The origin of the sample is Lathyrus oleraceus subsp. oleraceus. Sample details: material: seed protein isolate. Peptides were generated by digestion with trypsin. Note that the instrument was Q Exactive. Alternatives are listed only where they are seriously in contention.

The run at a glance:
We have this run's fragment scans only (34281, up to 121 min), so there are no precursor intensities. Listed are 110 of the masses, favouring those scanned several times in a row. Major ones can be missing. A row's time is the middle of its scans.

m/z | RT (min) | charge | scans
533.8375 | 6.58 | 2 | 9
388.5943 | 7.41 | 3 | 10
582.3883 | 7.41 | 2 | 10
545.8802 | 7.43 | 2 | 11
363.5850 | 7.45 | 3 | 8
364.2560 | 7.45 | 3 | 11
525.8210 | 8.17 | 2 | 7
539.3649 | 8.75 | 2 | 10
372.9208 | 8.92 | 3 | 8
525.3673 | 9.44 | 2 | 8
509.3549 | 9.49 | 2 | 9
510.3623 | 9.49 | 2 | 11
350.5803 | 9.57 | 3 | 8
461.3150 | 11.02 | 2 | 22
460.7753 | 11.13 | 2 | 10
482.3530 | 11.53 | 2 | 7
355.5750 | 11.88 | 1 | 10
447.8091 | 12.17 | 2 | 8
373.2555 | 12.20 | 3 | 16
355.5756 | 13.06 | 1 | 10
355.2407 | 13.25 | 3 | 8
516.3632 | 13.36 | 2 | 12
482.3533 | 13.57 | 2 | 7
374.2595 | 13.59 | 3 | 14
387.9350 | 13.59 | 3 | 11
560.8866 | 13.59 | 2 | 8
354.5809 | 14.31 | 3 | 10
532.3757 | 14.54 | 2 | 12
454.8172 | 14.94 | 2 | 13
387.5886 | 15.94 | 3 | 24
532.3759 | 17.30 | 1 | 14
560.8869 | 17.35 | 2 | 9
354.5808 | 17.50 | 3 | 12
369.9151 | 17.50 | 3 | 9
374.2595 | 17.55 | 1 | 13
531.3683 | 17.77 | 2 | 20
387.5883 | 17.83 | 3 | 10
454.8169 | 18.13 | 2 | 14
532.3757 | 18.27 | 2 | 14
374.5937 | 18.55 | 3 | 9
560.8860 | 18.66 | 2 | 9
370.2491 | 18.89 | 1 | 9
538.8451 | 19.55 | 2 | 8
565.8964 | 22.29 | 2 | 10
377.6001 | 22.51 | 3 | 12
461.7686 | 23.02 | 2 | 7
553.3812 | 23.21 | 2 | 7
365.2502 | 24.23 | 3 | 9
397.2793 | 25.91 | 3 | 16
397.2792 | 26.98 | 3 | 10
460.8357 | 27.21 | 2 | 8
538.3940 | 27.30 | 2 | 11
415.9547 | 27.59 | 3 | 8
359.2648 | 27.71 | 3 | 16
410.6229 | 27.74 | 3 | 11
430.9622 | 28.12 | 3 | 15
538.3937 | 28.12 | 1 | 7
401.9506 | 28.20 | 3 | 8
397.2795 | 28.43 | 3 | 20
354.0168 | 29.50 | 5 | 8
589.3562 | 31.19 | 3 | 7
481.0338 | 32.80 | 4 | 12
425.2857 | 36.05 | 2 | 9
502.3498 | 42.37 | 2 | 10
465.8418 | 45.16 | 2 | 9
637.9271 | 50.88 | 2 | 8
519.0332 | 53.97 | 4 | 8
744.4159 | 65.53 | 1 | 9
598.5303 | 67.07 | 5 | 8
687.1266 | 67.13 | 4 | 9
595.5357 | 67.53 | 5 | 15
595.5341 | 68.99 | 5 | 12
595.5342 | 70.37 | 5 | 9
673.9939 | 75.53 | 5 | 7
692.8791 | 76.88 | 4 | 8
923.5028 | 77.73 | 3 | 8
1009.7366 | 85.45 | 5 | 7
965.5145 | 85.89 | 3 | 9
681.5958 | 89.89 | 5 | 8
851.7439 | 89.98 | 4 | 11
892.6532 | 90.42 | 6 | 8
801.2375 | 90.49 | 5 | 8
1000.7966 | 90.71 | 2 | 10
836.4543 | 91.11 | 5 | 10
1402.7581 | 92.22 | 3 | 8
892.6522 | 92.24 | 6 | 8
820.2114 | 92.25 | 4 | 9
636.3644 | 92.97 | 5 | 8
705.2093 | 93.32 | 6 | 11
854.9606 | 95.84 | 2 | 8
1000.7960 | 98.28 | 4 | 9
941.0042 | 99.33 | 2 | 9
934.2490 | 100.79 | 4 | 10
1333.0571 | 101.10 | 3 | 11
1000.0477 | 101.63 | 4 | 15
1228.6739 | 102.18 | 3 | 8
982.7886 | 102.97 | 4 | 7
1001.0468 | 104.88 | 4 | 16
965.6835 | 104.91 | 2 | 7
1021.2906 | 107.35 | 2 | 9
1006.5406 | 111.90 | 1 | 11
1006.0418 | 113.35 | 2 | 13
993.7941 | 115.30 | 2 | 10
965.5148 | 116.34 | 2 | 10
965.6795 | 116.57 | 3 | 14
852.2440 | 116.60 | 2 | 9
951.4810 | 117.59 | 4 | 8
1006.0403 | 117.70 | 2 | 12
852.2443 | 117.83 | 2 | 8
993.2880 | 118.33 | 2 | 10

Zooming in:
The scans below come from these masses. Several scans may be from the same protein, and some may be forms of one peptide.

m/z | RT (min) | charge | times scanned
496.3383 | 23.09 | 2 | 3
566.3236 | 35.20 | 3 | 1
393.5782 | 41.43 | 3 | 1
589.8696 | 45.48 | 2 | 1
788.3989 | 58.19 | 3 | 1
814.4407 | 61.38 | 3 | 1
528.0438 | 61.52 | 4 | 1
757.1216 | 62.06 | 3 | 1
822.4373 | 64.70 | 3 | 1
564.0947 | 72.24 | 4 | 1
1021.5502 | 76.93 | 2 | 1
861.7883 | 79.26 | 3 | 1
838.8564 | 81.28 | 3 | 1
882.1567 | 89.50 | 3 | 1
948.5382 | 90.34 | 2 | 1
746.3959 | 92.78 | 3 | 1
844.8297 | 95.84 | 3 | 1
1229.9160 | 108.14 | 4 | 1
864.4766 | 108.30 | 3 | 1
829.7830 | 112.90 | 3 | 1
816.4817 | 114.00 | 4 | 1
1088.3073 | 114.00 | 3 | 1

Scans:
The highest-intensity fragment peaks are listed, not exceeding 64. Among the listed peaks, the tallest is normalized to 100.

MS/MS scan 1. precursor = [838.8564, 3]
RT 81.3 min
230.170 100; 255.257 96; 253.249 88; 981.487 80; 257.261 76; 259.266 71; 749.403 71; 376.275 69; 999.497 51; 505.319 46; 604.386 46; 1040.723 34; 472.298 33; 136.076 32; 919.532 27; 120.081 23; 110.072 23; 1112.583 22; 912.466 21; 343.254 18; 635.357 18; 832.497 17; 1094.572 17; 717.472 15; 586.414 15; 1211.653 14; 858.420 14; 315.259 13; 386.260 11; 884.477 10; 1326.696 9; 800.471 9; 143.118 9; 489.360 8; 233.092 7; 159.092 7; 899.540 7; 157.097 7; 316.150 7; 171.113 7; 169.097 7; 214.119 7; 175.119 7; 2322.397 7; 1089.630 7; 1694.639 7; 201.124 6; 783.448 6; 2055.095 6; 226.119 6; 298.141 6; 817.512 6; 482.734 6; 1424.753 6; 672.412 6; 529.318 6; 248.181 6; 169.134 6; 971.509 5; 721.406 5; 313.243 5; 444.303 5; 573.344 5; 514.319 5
Plausible peptides:
1) [TMT6plex]-ITEVAGVVLTFDPK[TMT6plex]PIK[TMT6plex] (confidence 0.98)
Source protein: Glutamine synthetase nodule isozyme (GS1, P08282)
Annotated peaks:
376.275	y1
489.360	y2
586.414	y3
1040.723	y5
343.254	b1
444.303	b2
573.344	b3
672.412	b4
800.471	b6
899.540	b7
315.259	a1
120.081	F immonium
230.170	cleaved tag
Likely interfering peptide: [TMT6plex]-LEYNYSIVGGVGISDIVEK[TMT6plex] [z=3] - b2 472.298, y2 505.319, y3 604.386, b3 635.357, y4 717.472, b4 749.403, y5 832.497, b5 912.466, y6 919.532, b6 999.497, y8 1089.630, b7 1112.583, b8 1211.653, b11 1424.753

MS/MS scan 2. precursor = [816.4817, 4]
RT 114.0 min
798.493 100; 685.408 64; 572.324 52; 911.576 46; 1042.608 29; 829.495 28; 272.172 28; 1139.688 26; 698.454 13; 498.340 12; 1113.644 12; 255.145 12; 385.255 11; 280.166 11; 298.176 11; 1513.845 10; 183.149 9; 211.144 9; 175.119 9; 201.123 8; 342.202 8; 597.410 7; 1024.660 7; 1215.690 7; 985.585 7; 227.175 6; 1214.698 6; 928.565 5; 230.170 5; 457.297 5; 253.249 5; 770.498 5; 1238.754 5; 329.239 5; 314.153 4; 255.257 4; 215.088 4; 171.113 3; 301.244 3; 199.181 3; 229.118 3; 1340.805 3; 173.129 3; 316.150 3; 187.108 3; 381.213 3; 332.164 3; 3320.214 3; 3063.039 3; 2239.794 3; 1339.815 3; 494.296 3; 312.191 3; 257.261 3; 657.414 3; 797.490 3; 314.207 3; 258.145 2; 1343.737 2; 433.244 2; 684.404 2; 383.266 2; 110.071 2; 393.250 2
Plausible peptides:
1) [TMT6plex]-VQDLLLLDVTPLSLGLETAGGVMTVLIPR (confidence 0.99)
Source protein: Heat shock protein hsp70 (hsp70, Q40980)
Annotated peaks:
175.119	y1
272.172	y2
385.255	y3
498.340	y4
597.410	y5
698.454	y6
829.495	y7
928.565	y8
985.585	y9
1042.608	y10
1113.644	y11
1214.698	y12
1343.737	y13
1513.845	y15
329.239	b1
457.297	b2
572.324	b3
685.408	b4
798.493	b5
911.576	b6
1024.660	b7
1139.688	b8
1238.754	b9
255.145	y2-NH3
301.244	a1
657.414	a4
770.498	a5
171.113	internal LG
173.129	internal VT-CO
183.149	internal PL-CO
199.181	internal LL-CO
201.123	internal VT
211.144	internal PL
227.175	internal LL
229.118	internal DL
258.145	internal SLG
280.166	internal VTP-H2O
298.176	internal VTP
312.191	internal TPL
314.153	internal VMT-H2O
314.207	internal LSL
316.150	internal DVT
332.164	internal VMT
342.202	internal DLL
230.170	cleaved tag

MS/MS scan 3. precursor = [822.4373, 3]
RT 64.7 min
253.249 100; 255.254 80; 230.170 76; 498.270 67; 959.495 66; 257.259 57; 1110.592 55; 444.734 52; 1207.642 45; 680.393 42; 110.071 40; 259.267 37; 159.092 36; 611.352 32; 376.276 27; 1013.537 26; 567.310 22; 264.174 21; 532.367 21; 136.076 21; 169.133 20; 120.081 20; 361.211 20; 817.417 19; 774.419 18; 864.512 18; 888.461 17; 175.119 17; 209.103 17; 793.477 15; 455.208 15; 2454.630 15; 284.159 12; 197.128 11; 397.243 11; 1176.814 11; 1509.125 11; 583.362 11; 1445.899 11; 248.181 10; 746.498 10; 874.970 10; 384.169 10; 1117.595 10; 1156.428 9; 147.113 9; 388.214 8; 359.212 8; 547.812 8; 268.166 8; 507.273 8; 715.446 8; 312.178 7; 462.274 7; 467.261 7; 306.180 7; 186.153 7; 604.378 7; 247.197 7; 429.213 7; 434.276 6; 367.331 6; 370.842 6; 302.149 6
Plausible peptides:
1) [TMT6plex]-MHLYNAWLPPPVAAQTAAER (confidence 0.99)
Source protein: Proteasome activator subunit 4 (KIW84_054632, A0A9D4WVV0)
Annotated peaks:
175.119	y1
817.417	y8
1013.537	y10
507.273	y10(2+)
1110.592	y11
1207.642	y12
361.211	b1
498.270	b2
611.352	b3
306.180	b3(2+)
774.419	b4
888.461	b5
444.734	b5(2+)
959.495	b6
429.213	y4-NH3
583.362	a3
268.166	internal PVA
462.274	internal PPPVA
467.261	internal PVAAQ
110.071	H immonium
136.076	Y immonium
159.092	W immonium
230.170	cleaved tag

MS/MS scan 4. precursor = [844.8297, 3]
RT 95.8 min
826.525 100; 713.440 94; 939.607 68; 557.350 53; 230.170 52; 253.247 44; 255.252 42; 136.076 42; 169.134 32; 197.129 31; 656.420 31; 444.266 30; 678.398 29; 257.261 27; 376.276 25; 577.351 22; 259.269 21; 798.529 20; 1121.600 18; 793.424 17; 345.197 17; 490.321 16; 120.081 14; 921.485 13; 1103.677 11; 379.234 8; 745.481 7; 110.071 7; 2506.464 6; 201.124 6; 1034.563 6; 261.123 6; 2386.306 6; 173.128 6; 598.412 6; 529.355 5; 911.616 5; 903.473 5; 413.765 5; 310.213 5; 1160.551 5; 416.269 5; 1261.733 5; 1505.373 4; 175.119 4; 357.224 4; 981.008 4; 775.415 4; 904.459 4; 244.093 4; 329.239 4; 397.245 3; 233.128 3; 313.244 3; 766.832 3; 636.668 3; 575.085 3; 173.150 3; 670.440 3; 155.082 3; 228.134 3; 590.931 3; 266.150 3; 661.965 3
Plausible peptides:
1) [TMT6plex]-DVIVGLLYPVISLQDTSNK[TMT6plex] (confidence 0.99)
Source protein: Proteasome activator subunit 4 (KIW84_054632, A0A9D4WVV0)
Annotated peaks:
376.276	y1
490.321	y2
577.351	y3
678.398	y4
793.424	y5
921.485	y6
1034.563	y7
1121.600	y8
345.197	b1
444.266	b2
557.350	b3
656.420	b4
713.440	b5
826.525	b6
939.607	b7
775.415	y5-H2O
903.473	y6-H2O
904.459	y6-NH3
416.269	a2
529.355	a3
798.529	a6
911.616	a7
169.134	internal PV-CO
173.128	internal IS-CO
197.129	internal PV
201.124	internal IS
233.128	internal YP-CO
244.093	internal QD
261.123	internal YP
310.213	internal PVI
397.245	internal PVIS
136.076	Y immonium
230.170	cleaved tag

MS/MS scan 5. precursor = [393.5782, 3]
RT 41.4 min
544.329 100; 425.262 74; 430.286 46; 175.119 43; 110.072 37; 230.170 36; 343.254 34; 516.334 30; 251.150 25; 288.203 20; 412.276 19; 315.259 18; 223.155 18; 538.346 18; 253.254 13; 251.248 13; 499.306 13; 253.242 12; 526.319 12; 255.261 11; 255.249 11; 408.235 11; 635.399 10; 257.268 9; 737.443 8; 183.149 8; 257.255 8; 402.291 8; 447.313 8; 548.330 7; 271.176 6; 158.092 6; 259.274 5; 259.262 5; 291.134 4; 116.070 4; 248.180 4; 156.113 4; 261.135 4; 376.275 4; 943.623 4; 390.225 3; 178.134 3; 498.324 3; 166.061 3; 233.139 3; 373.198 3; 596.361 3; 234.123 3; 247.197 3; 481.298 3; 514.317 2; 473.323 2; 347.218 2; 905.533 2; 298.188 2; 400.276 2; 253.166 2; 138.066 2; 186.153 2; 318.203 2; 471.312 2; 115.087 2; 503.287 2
Plausible peptides:
1) [TMT6plex]-LSNPLHLR (confidence 0.99)
Source protein: GS catalytic domain-containing protein (KIW84_062061, A0A9D4W6A2)
Annotated peaks:
175.119	y1
288.203	y2
425.262	y3
538.346	y4
635.399	y5
318.203	y5(2+)
343.254	b1
430.286	b2
544.329	b3
158.092	y1-NH3
271.176	y2-NH3
408.235	y3-NH3
412.276	b2-H2O
526.319	b3-H2O
737.443	b5-NH3
315.259	a1
402.291	a2
516.334	a3
223.155	internal LH-CO
251.150	internal LH
110.072	H immonium
230.170	cleaved tag

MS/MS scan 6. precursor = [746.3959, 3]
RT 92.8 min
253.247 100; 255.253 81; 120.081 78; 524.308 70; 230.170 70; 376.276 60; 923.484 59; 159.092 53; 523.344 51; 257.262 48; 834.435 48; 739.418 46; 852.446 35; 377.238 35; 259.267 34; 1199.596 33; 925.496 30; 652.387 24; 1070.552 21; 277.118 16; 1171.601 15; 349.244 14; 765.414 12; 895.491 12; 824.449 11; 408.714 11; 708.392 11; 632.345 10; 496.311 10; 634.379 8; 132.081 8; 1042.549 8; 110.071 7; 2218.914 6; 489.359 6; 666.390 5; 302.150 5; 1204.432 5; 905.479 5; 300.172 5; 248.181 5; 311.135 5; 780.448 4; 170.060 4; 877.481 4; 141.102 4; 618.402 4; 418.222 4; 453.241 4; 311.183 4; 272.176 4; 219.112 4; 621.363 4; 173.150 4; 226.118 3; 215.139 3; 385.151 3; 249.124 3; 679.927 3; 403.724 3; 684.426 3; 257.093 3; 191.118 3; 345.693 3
Plausible peptides:
1) [TMT6plex]-FFPSGSAFEIWSEFK[TMT6plex] (confidence 0.99)
Source protein: Proteasome activator subunit 4 (KIW84_054632, A0A9D4WVV0)
Annotated peaks:
376.276	y1
523.344	y2
652.387	y3
739.418	y4
925.496	y5
377.238	b1
524.308	b2
621.363	b3
708.392	b4
765.414	b5
852.446	b6
923.484	b7
1070.552	b8
1199.596	b9
634.379	y3-H2O
834.435	b6-H2O
905.479	b7-H2O
349.244	a1
496.311	a2
824.449	a6
895.491	a7
1042.549	a8
1171.601	a9
191.118	internal AF-CO
219.112	internal AF
249.124	internal FE-CO
272.176	internal IW-CO
277.118	internal FE
300.172	internal IW
120.081	F immonium
159.092	W immonium
230.170	cleaved tag

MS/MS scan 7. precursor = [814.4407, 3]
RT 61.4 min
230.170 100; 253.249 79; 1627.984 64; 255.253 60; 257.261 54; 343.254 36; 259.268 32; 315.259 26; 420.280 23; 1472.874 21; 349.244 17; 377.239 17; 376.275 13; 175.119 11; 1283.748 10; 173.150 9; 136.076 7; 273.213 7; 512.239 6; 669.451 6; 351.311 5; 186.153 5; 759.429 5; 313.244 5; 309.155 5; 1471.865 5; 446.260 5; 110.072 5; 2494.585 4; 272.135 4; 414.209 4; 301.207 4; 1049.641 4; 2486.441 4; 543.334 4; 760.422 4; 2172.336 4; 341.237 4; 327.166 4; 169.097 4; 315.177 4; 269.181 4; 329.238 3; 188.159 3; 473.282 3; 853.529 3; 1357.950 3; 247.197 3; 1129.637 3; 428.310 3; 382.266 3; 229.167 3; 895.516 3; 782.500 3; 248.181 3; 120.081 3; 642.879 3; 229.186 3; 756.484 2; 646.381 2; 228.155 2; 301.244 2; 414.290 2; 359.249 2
Plausible peptides: none found

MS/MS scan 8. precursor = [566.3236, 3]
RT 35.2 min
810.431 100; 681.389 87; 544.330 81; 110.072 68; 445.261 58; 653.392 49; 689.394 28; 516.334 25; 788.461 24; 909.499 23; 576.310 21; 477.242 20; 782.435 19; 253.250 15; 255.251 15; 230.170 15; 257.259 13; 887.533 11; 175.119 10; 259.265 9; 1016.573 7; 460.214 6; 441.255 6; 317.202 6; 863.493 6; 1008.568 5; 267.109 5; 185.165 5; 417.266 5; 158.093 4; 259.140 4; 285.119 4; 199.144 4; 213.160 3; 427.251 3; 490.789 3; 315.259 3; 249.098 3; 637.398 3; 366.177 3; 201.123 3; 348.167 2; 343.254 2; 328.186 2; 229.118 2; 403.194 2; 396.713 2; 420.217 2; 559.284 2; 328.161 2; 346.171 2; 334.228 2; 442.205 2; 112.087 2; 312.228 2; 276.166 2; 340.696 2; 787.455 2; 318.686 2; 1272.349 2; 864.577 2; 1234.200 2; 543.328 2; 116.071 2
Plausible peptides:
1) [TMT6plex]-SQVHEVVLVGGSTR (confidence 0.99)
Source protein: Heat shock protein hsp70 (hsp70, Q40980)
Annotated peaks:
175.119	y1
276.166	y2
420.217	y4
477.242	y5
576.310	y6
689.394	y7
788.461	y8
887.533	y9
1016.573	y10
317.202	b1
445.261	b2
544.330	b3
681.389	b4
810.431	b5
909.499	b6
1008.568	b7
158.093	y1-NH3
259.140	y2-NH3
346.171	y3-NH3
403.194	y4-NH3
460.214	y5-NH3
559.284	y6-NH3
427.251	b2-H2O
396.713	b5-H2O(2+)
417.266	a2
516.334	a3
653.392	a4
782.435	a5
185.165	internal VL-CO
199.144	internal VV
201.123	internal EV-CO
213.160	internal VL
229.118	internal EV
249.098	internal HE-H2O
267.109	internal HE
312.228	internal VVL
328.186	internal EVV
348.167	internal VHE-H2O
366.177	internal VHE
110.072	H immonium
112.087	R-NH3 immonium
230.170	cleaved tag

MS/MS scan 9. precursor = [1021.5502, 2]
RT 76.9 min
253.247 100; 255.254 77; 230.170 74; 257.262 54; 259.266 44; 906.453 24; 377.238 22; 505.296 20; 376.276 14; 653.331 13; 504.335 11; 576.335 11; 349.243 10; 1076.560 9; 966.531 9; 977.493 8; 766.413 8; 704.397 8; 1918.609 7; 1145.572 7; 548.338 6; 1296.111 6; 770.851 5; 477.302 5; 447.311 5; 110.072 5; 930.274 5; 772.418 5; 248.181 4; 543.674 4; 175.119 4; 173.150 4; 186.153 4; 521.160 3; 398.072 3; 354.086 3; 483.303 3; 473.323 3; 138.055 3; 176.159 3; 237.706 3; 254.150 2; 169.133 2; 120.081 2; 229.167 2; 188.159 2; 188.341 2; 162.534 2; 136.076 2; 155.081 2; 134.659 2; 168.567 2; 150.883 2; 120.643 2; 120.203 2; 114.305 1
Plausible peptides:
1) [+229.1629]-FQAQSDAVSLIC[+45.9877]GAK[+229.1629] (confidence 0.90)
Source protein: 26S proteasome non-ATPase regulatory subunit 4 homolog (KIW84_043059, A0A9D5AU64)
Annotated peaks:
376.276	y1
447.311	y2
504.335	y3
653.331	y4
766.413	y5
966.531	y7
377.238	b1
505.296	b2
576.335	b3
704.397	b4
906.453	b6
977.493	b7
1076.560	b8
1145.572	b9-H2O
349.243	a1
477.302	a2
548.338	a3
120.081	F immonium
230.170	cleaved tag

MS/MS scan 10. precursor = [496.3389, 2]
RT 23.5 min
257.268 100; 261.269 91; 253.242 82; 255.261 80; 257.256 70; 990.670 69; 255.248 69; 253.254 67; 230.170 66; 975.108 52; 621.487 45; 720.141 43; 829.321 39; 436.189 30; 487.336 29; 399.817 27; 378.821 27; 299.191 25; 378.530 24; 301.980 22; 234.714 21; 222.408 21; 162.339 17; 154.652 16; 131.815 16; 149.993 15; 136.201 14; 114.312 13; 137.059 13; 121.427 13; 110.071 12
Plausible peptides: not identified

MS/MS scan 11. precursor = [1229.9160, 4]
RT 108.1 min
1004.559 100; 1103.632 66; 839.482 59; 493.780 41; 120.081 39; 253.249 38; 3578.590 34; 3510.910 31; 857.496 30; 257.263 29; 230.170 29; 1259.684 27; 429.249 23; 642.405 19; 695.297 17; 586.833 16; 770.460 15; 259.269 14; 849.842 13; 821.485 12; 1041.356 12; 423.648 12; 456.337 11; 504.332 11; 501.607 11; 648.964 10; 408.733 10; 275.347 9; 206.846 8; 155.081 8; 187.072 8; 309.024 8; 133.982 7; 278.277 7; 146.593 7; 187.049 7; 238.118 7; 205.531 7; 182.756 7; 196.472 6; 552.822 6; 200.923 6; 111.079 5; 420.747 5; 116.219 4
Plausible peptides:
1) [TMT6plex]-LLADQSFVSSILASLPGVDPNDPSVK[TMT6plex]DLLASMQNQSESQK[TMT6plex] (confidence 0.60)
Source protein: 26S proteasome non-ATPase regulatory subunit 4 homolog (KIW84_043059, A0A9D5AU64), if the peptide is right
Annotated peaks:
504.332	y2
456.337	b2
642.405	b4
770.460	b5
857.496	b6
1004.559	b7
1103.632	b8
839.482	b6-H2O
1259.684	b10-H2O
155.081	internal PG
187.072	internal AD
120.081	F immonium
230.170	cleaved tag

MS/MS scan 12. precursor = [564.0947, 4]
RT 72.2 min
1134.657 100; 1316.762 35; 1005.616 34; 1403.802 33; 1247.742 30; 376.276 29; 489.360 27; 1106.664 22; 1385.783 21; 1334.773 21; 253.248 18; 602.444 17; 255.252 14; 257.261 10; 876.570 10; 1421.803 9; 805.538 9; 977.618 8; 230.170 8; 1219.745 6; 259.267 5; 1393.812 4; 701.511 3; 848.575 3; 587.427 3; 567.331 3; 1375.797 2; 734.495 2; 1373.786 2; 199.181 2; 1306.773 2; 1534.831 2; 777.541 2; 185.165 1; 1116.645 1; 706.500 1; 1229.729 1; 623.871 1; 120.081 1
Plausible peptides:
1) [TMT6plex]-K[TMT6plex]FAAEEISSMVLIK[TMT6plex] (confidence 0.99)
Source protein: Heat shock protein hsp70 (hsp70, Q40980)
Annotated peaks:
376.276	y1
489.360	y2
602.444	y3
701.511	y4
587.427	b1
734.495	b2
805.538	b3
876.570	b4
1005.616	b5
1134.657	b6
1247.742	b7
1334.773	b8
1421.803	b9
1116.645	b6-H2O
1229.729	b7-H2O
1316.762	b8-H2O
1403.802	b9-H2O
1534.831	b10-H2O
706.500	a2
777.541	a3
848.575	a4
977.618	a5
1106.664	a6
1219.745	a7
1306.773	a8
1393.812	a9
120.081	F immonium
230.170	cleaved tag

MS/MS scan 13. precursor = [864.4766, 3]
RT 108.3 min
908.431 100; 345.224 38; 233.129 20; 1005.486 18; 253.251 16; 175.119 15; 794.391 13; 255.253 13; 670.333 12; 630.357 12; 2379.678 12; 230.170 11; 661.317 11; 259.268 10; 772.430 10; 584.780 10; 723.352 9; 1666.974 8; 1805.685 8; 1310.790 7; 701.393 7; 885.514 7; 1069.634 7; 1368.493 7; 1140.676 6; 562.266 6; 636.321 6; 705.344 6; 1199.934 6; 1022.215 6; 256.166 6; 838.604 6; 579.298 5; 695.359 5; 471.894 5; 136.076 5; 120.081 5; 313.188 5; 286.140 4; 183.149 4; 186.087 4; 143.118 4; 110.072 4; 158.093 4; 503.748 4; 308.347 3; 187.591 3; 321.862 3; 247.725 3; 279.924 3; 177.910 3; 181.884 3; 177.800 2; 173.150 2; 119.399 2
Plausible peptides:
1) [TMT6plex]-SFDGSANPYLGLAAILAAGIDGLR (confidence 0.99)
Source protein: GS catalytic domain-containing protein (KIW84_062061, A0A9D4W6A2)
Annotated peaks:
175.119	y1
345.224	y3
630.357	y6
701.393	y7
772.430	y8
885.514	y9
1069.634	y11
1140.676	y12
1310.790	y14
579.298	b3
636.321	b4
723.352	b5
794.391	b6
908.431	b7
1005.486	b8
158.093	y1-NH3
705.344	b5-H2O
695.359	a5
186.087	internal AN
256.166	internal LAA
286.140	internal GID
313.188	internal GLAA
120.081	F immonium
136.076	Y immonium
230.170	cleaved tag

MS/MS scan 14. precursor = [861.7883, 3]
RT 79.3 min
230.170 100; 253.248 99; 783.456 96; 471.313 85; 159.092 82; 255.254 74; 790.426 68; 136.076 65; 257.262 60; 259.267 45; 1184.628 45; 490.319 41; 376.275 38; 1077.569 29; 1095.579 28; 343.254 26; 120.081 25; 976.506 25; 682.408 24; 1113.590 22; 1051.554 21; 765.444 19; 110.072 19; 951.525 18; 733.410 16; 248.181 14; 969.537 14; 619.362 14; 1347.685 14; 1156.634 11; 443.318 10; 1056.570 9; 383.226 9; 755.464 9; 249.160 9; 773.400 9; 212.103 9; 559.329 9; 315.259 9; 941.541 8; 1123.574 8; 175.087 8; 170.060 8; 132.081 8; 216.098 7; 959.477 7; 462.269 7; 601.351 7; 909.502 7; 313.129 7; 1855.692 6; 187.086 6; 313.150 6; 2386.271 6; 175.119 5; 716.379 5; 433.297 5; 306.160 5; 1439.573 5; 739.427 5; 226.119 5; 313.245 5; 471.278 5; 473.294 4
Plausible peptides:
1) [TMT6plex]-LQPNTWSGAYLFWGNENK[TMT6plex] (confidence 0.99)
Source protein: GS catalytic domain-containing protein (KIW84_062061, A0A9D4W6A2)
Annotated peaks:
376.275	y1
490.319	y2
619.362	y3
733.410	y4
790.426	y5
976.506	y6
1123.574	y7
343.254	b1
471.313	b2
682.408	b4
783.456	b5
969.537	b6
1056.570	b7
1113.590	b8
1184.628	b9
1347.685	b10
473.294	y2-NH3
601.351	y3-H2O
716.379	y4-NH3
773.400	y5-NH3
959.477	y6-NH3
765.444	b5-H2O
951.525	b6-H2O
1095.579	b8-H2O
315.259	a1
443.318	a2
755.464	a5
941.541	a6
1156.634	a9
212.103	internal PN
216.098	internal NT
226.119	internal QP
313.150	internal PNT
120.081	F immonium
136.076	Y immonium
159.092	W immonium
230.170	cleaved tag

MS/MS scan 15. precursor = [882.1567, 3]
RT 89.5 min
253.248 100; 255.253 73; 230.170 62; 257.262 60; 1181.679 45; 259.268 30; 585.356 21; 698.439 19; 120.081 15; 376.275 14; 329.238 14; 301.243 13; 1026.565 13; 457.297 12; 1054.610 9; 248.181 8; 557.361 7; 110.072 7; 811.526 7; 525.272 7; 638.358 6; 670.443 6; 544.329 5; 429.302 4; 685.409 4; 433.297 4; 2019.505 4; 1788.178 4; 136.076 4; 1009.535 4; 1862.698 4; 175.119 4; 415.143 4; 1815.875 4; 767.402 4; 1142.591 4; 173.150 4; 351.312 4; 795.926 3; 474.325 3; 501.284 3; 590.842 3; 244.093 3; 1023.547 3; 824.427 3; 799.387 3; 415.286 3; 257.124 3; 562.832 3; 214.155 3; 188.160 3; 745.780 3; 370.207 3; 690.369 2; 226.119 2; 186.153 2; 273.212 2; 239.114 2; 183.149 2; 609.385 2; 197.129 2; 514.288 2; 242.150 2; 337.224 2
Plausible peptides:
1) [+229.1629]-VQQLLQDFFN[+0.9840]GK[+229.1629]ELC[+45.9877]K[+229.1629] (confidence 0.90)
Source protein: Heat shock protein hsp70 (hsp70, Q40980)
Annotated peaks:
376.275	y1
525.272	y2
638.358	y3
767.402	y4
562.832	y5(2+)
1181.679	y6
795.926	y9(2+)
329.238	b1
457.297	b2
585.356	b3
698.439	b4
811.526	b5
1054.610	b7
301.243	a1
429.302	a2
557.361	a3
670.443	a4
370.207	internal QQL
544.329	internal GK[+229.1629]E
120.081	F immonium
230.170	cleaved tag

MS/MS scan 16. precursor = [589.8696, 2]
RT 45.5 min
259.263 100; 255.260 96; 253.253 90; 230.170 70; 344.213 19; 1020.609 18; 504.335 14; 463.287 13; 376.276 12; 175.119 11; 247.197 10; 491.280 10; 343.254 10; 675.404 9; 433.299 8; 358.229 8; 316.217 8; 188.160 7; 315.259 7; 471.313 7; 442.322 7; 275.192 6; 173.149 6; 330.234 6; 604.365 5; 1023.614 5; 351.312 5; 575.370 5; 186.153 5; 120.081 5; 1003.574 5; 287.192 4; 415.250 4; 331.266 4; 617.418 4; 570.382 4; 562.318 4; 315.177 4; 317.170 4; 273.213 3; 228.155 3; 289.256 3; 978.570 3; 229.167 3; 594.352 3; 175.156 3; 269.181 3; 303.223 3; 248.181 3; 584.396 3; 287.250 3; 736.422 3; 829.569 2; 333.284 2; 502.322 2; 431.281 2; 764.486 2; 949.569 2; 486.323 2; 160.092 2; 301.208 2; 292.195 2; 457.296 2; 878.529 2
Plausible peptides:
1) [TMT6plex]-ANFLGAK[TMT6plex] (confidence 0.60)
Source protein: Uncharacterized protein (KIW84_052328, A0A9D4WPT3), if the peptide is right
Annotated peaks:
376.276	y1
504.335	y3
617.418	y4
764.486	y5
878.529	y6
301.208	b1
415.250	b2
562.318	b3
675.404	b4
486.323	y3-H2O
273.213	a1
120.081	F immonium
230.170	cleaved tag

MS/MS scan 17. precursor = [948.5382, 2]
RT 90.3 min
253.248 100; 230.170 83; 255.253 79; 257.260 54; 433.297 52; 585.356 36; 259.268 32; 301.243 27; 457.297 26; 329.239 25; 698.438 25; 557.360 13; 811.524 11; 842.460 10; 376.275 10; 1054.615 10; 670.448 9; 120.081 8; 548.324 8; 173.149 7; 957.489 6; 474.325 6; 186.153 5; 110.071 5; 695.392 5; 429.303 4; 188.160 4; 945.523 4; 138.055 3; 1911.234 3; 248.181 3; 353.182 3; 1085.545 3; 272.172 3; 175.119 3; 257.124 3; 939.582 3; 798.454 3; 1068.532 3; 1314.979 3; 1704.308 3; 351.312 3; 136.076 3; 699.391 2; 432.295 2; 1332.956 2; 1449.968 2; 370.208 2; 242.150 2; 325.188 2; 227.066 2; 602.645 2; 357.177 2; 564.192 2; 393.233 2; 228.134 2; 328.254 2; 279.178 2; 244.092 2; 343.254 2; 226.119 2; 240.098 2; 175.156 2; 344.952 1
Relative to scan 15, the neutral mass is about 748.39 Da lighter. The peaks in common include that scan's b1, b2, b3, b4, b5, b7 and y1. Moved by the same mass: that scan's y6 to 433.297 (y2 here).
Plausible peptides:
1) [TMT6plex]-VQQLLQDFFN[Deamidated]GK[TMT6plex] (confidence 0.99)
Source protein: Heat shock protein hsp70 (hsp70, Q40980)
Annotated peaks:
376.275	y1
433.297	y2
548.324	y3
695.392	y4
842.460	y5
957.489	y6
1085.545	y7
329.239	b1
457.297	b2
585.356	b3
698.438	b4
811.524	b5
939.582	b6
1054.615	b7
301.243	a1
429.303	a2
557.360	a3
670.448	a4
357.177	internal LQD
370.208	internal QQL
120.081	F immonium
230.170	cleaved tag

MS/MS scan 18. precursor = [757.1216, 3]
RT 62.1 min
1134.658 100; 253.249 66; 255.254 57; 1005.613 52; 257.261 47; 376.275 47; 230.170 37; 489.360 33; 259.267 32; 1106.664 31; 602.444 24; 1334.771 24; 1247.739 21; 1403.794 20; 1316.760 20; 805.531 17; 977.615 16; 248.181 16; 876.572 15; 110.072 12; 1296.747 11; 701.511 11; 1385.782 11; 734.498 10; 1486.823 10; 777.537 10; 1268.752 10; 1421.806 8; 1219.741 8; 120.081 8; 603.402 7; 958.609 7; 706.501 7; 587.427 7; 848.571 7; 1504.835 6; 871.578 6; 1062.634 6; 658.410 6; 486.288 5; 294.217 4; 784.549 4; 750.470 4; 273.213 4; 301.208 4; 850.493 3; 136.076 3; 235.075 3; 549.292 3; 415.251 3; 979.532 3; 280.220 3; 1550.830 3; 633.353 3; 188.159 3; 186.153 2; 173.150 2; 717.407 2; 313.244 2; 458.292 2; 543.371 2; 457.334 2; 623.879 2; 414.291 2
Relative to scan 12, the neutral mass is about 15.99 Da heavier. Recurring here: scan 12's b6, b7, b8, b9, y1, y2, y3 and y4.
Plausible peptides:
1) [TMT6plex]-K[TMT6plex]FAAEEISSM[Oxidation]VLIK[TMT6plex] (confidence 0.99)
Source protein: Heat shock protein hsp70 (hsp70, Q40980)
Annotated peaks:
376.275	y1
489.360	y2
602.444	y3
701.511	y4
587.427	b1
294.217	b1(2+)
734.498	b2
805.531	b3
876.572	b4
1005.613	b5
1134.658	b6
1247.739	b7
1334.771	b8
1421.806	b9
784.549	y5-CH4SO
871.578	y6-CH4SO
958.609	y7-CH4SO
1316.760	b8-H2O
1403.794	b9-H2O
1504.835	b10-CH4SO
1550.830	b10-H2O
706.501	a2
777.537	a3
848.571	a4
977.615	a5
1106.664	a6
1219.741	a7
235.075	internal SM[Oxidation]
120.081	F immonium
230.170	cleaved tag

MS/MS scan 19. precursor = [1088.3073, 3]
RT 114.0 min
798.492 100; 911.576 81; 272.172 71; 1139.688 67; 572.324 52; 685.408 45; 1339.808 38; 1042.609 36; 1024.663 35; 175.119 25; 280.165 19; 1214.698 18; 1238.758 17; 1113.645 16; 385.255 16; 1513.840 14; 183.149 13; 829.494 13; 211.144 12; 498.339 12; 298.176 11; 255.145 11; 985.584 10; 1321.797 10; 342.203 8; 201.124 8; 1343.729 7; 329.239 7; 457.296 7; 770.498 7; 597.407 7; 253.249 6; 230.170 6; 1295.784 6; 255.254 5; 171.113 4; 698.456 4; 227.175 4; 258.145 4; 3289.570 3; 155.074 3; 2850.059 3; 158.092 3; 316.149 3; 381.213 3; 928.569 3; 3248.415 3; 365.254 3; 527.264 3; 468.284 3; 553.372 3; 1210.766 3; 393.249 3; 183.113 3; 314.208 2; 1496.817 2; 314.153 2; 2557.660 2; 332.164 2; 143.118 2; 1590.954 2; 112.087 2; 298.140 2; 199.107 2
The same neutral mass as scan 2, at another charge and at about the same time. The peaks in common include scan 2's y7, y8, y9, y10, y11, y12, y13 and y15.
Plausible peptides:
1) [TMT6plex]-VQDLLLLDVTPLSLGLETAGGVMTVLIPR (confidence 0.99)
Source protein: Heat shock protein hsp70 (hsp70, Q40980)
Annotated peaks:
175.119	y1
272.172	y2
385.255	y3
498.339	y4
597.407	y5
698.456	y6
829.494	y7
928.569	y8
985.584	y9
1042.609	y10
1113.645	y11
1214.698	y12
1343.729	y13
1513.840	y15
329.239	b1
457.296	b2
572.324	b3
685.408	b4
798.492	b5
911.576	b6
1024.663	b7
1139.688	b8
1238.758	b9
1339.808	b10
158.092	y1-NH3
255.145	y2-NH3
1496.817	y15-NH3
1321.797	b10-H2O
770.498	a5
1210.766	a9
143.118	internal LG-CO
171.113	internal LG
183.113	internal VT-H2O
183.149	internal PL-CO
199.107	internal TP
201.124	internal VT
211.144	internal PL
227.175	internal LL
258.145	internal SLG
280.165	internal VTP-H2O
298.140	internal DVT-H2O
298.176	internal VTP
314.153	internal VMT-H2O
314.208	internal LSL
316.149	internal DVT
332.164	internal VMT
342.203	internal DLL
468.284	internal PLSLG
112.087	R-NH3 immonium
230.170	cleaved tag

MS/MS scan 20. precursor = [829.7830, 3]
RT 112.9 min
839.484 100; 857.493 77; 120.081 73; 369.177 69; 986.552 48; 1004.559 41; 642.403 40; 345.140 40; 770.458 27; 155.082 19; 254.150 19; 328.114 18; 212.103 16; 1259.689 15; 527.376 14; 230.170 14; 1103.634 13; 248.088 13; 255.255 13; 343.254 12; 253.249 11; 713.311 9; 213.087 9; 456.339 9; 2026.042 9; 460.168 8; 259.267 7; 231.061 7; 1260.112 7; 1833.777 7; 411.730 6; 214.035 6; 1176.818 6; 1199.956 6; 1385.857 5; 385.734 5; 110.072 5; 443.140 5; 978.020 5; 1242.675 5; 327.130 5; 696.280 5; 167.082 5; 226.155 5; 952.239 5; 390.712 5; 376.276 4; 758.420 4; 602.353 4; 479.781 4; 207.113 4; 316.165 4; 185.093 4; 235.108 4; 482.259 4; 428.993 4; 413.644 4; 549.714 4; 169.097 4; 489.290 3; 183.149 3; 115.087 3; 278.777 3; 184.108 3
Plausible peptides:
1) [TMT6plex]-LLADQSFVSSILASLPGVDPND (confidence 0.99)
Source protein: 26S proteasome non-ATPase regulatory subunit 4 homolog (KIW84_043059, A0A9D5AU64)
Annotated peaks:
248.088	y2
345.140	y3
460.168	y4
713.311	y7
343.254	b1
456.339	b2
527.376	b3
642.403	b4
770.458	b5
857.493	b6
1004.559	b7
1103.634	b8
231.061	y2-NH3
327.130	y3-H2O
328.114	y3-NH3
443.140	y4-NH3
696.280	y7-NH3
839.484	b6-H2O
986.552	b7-H2O
1259.689	b10-H2O
155.082	internal PG
184.108	internal PN-CO
185.093	internal DP-CO
207.113	internal SF-CO
212.103	internal PN
213.087	internal DP
235.108	internal SF
254.150	internal PGV
369.177	internal PGVD
120.081	F immonium
230.170	cleaved tag

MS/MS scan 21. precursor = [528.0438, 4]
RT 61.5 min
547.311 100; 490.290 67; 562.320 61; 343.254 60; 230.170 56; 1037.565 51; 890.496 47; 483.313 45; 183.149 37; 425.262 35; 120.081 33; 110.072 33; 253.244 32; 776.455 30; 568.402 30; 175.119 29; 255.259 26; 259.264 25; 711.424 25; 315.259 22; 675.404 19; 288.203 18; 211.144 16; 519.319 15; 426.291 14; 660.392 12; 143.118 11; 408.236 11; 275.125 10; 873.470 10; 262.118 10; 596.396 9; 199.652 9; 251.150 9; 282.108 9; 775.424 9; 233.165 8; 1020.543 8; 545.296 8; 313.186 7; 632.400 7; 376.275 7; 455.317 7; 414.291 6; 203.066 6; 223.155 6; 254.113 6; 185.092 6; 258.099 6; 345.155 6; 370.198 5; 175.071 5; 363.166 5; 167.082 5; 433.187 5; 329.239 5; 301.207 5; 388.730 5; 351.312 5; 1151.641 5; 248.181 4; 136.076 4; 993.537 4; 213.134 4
Plausible peptides:
1) [TMT6plex]-LM[Oxidation]GLDSPLFNTLHHIR (confidence 0.99)
Source protein: SHSP domain-containing protein (KIW84_051231, A0A9D4WJP8)
Annotated peaks:
175.119	y1
288.203	y2
425.262	y3
213.134	y3(2+)
562.320	y4
675.404	y5
776.455	y6
388.730	y6(2+)
890.496	y7
1037.565	y8
343.254	b1
490.290	b2
547.311	b3
660.392	b4
775.424	b5
408.236	y3-NH3
545.296	y4-NH3
873.470	y7-NH3
1020.543	y8-NH3
426.291	b2-CH4SO
483.313	b3-CH4SO
596.396	b4-CH4SO
711.424	b5-CH4SO
315.259	a1
519.319	a3
632.400	a4
167.082	internal SP-H2O
175.071	internal DS-CO
183.149	internal PL-CO
185.092	internal SP
203.066	internal DS
211.144	internal PL
223.155	internal LH-CO
251.150	internal LH
262.118	internal FN
275.125	internal HH
345.155	internal FNT-H2O
363.166	internal FNT
110.072	H immonium
120.081	F immonium
230.170	cleaved tag

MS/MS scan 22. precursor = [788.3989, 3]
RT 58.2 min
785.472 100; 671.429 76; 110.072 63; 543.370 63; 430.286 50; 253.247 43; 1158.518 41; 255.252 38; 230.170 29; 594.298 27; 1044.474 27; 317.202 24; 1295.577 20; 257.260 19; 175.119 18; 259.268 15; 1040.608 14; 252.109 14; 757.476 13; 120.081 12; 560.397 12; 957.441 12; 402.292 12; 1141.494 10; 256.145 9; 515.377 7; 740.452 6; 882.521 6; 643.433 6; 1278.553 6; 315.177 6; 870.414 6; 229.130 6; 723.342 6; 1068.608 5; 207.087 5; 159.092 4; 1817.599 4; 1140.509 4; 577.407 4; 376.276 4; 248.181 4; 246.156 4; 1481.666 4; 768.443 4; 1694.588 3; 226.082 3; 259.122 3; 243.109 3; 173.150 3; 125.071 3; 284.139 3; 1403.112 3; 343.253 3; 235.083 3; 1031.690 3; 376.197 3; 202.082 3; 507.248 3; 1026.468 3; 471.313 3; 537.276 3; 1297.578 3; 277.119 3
Plausible peptides:
1) [TMT6plex]-SLLQNPWHNSSFEGSGFAR (confidence 0.99)
Source protein: Proteasome activator subunit 4 (KIW84_054632, A0A9D4WVV0)
Annotated peaks:
175.119	y1
246.156	y2
537.276	y5
594.298	y6
723.342	y7
870.414	y8
957.441	y9
1044.474	y10
1158.518	y11
1295.577	y12
1481.666	y13
317.202	b1
430.286	b2
543.370	b3
671.429	b4
785.472	b5
882.521	b6
1068.608	b7
229.130	y2-NH3
376.197	y3-NH3
1026.468	y10-H2O
1140.509	y11-H2O
1141.494	y11-NH3
1278.553	y12-NH3
768.443	b5-NH3
402.292	a2
515.377	a3
643.433	a4
757.476	a5
1040.608	a7
202.082	internal NS
243.109	internal QN
252.109	internal HN
256.145	internal PW-CO
277.119	internal FE
284.139	internal PW
110.072	H immonium
120.081	F immonium
159.092	W immonium
230.170	cleaved tag

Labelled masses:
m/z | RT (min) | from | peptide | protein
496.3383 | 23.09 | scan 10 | unlabelled | -
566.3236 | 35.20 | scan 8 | [TMT6plex]-SQVHEVVLVGGSTR | hsp70
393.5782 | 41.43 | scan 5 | [TMT6plex]-LSNPLHLR | GS catalytic domain-containing protein (A0A9D4W6A2)
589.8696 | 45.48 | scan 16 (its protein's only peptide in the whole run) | [TMT6plex]-ANFLGAK[TMT6plex] (uncertain) | Uncharacterized protein (A0A9D4WPT3), if the peptide is right (rests on one peptide)
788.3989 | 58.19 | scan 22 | [TMT6plex]-SLLQNPWHNSSFEGSGFAR | Proteasome activator subunit 4 (A0A9D4WVV0)
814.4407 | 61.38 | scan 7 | unlabelled | -
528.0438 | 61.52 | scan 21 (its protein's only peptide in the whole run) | [TMT6plex]-LM[Oxidation]GLDSPLFNTLHHIR | SHSP domain-containing protein (A0A9D4WJP8) (rests on one peptide)
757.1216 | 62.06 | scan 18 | [TMT6plex]-K[TMT6plex]FAAEEISSM[Oxidation]VLIK[TMT6plex] | hsp70
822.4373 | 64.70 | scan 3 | [TMT6plex]-MHLYNAWLPPPVAAQTAAER | Proteasome activator subunit 4 (A0A9D4WVV0)
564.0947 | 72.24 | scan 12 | [TMT6plex]-K[TMT6plex]FAAEEISSMVLIK[TMT6plex] | hsp70
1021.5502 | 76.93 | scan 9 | [+229.1629]-FQAQSDAVSLIC[+45.9877]GAK[+229.1629] | 26S proteasome non-ATPase regulatory subunit 4 homolog (A0A9D5AU64)
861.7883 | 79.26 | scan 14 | [TMT6plex]-LQPNTWSGAYLFWGNENK[TMT6plex] | GS catalytic domain-containing protein (A0A9D4W6A2)
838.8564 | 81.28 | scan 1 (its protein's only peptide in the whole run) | [TMT6plex]-ITEVAGVVLTFDPK[TMT6plex]PIK[TMT6plex] | GS1 (rests on one peptide)
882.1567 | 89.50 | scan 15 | [+229.1629]-VQQLLQDFFN[+0.9840]GK[+229.1629]ELC[+45.9877]K[+229.1629] | hsp70
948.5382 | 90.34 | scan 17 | [TMT6plex]-VQQLLQDFFN[Deamidated]GK[TMT6plex] | hsp70
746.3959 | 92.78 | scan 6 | [TMT6plex]-FFPSGSAFEIWSEFK[TMT6plex] | Proteasome activator subunit 4 (A0A9D4WVV0)
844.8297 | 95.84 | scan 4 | [TMT6plex]-DVIVGLLYPVISLQDTSNK[TMT6plex] | Proteasome activator subunit 4 (A0A9D4WVV0)
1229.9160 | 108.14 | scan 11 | [TMT6plex]-LLADQSFVSSILASLPGVDPNDPSVK[TMT6plex]DLLASMQNQSESQK[TMT6plex] (uncertain) | 26S proteasome non-ATPase regulatory subunit 4 homolog (A0A9D5AU64), if the peptide is right
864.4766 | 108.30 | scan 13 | [TMT6plex]-SFDGSANPYLGLAAILAAGIDGLR | GS catalytic domain-containing protein (A0A9D4W6A2)
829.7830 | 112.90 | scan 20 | [TMT6plex]-LLADQSFVSSILASLPGVDPND | 26S proteasome non-ATPase regulatory subunit 4 homolog (A0A9D5AU64)
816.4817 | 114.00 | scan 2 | [TMT6plex]-VQDLLLLDVTPLSLGLETAGGVMTVLIPR | hsp70
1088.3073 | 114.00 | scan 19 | [TMT6plex]-VQDLLLLDVTPLSLGLETAGGVMTVLIPR | hsp70

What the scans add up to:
- Scans 2, 8, 12, 15, 17, 18 and 19: 5 peptides of Heat shock protein hsp70 (hsp70, Q40980). These scans cover residues 116-129, 334-347, 351-366 and 393-421 of its 648 residues.
- Scans 3, 4, 6 and 22: 4 peptides of Proteasome activator subunit 4 (KIW84_054632, A0A9D4WVV0). These scans cover residues 1-20, 153-186 and 1580-1598 of its 1817 residues.
- Scans 5, 13 and 14: 3 peptides of GS catalytic domain-containing protein (KIW84_062061, A0A9D4W6A2). These scans cover residues 245-252, 697-714 and 738-761 of its 836 residues.
- Scans 9 and 20: 2 peptides of 26S proteasome non-ATPase regulatory subunit 4 homolog (KIW84_043059, A0A9D5AU64). These scans cover residues 26-40 and 348-369 of its 400 residues. Scan 11 may belong here too.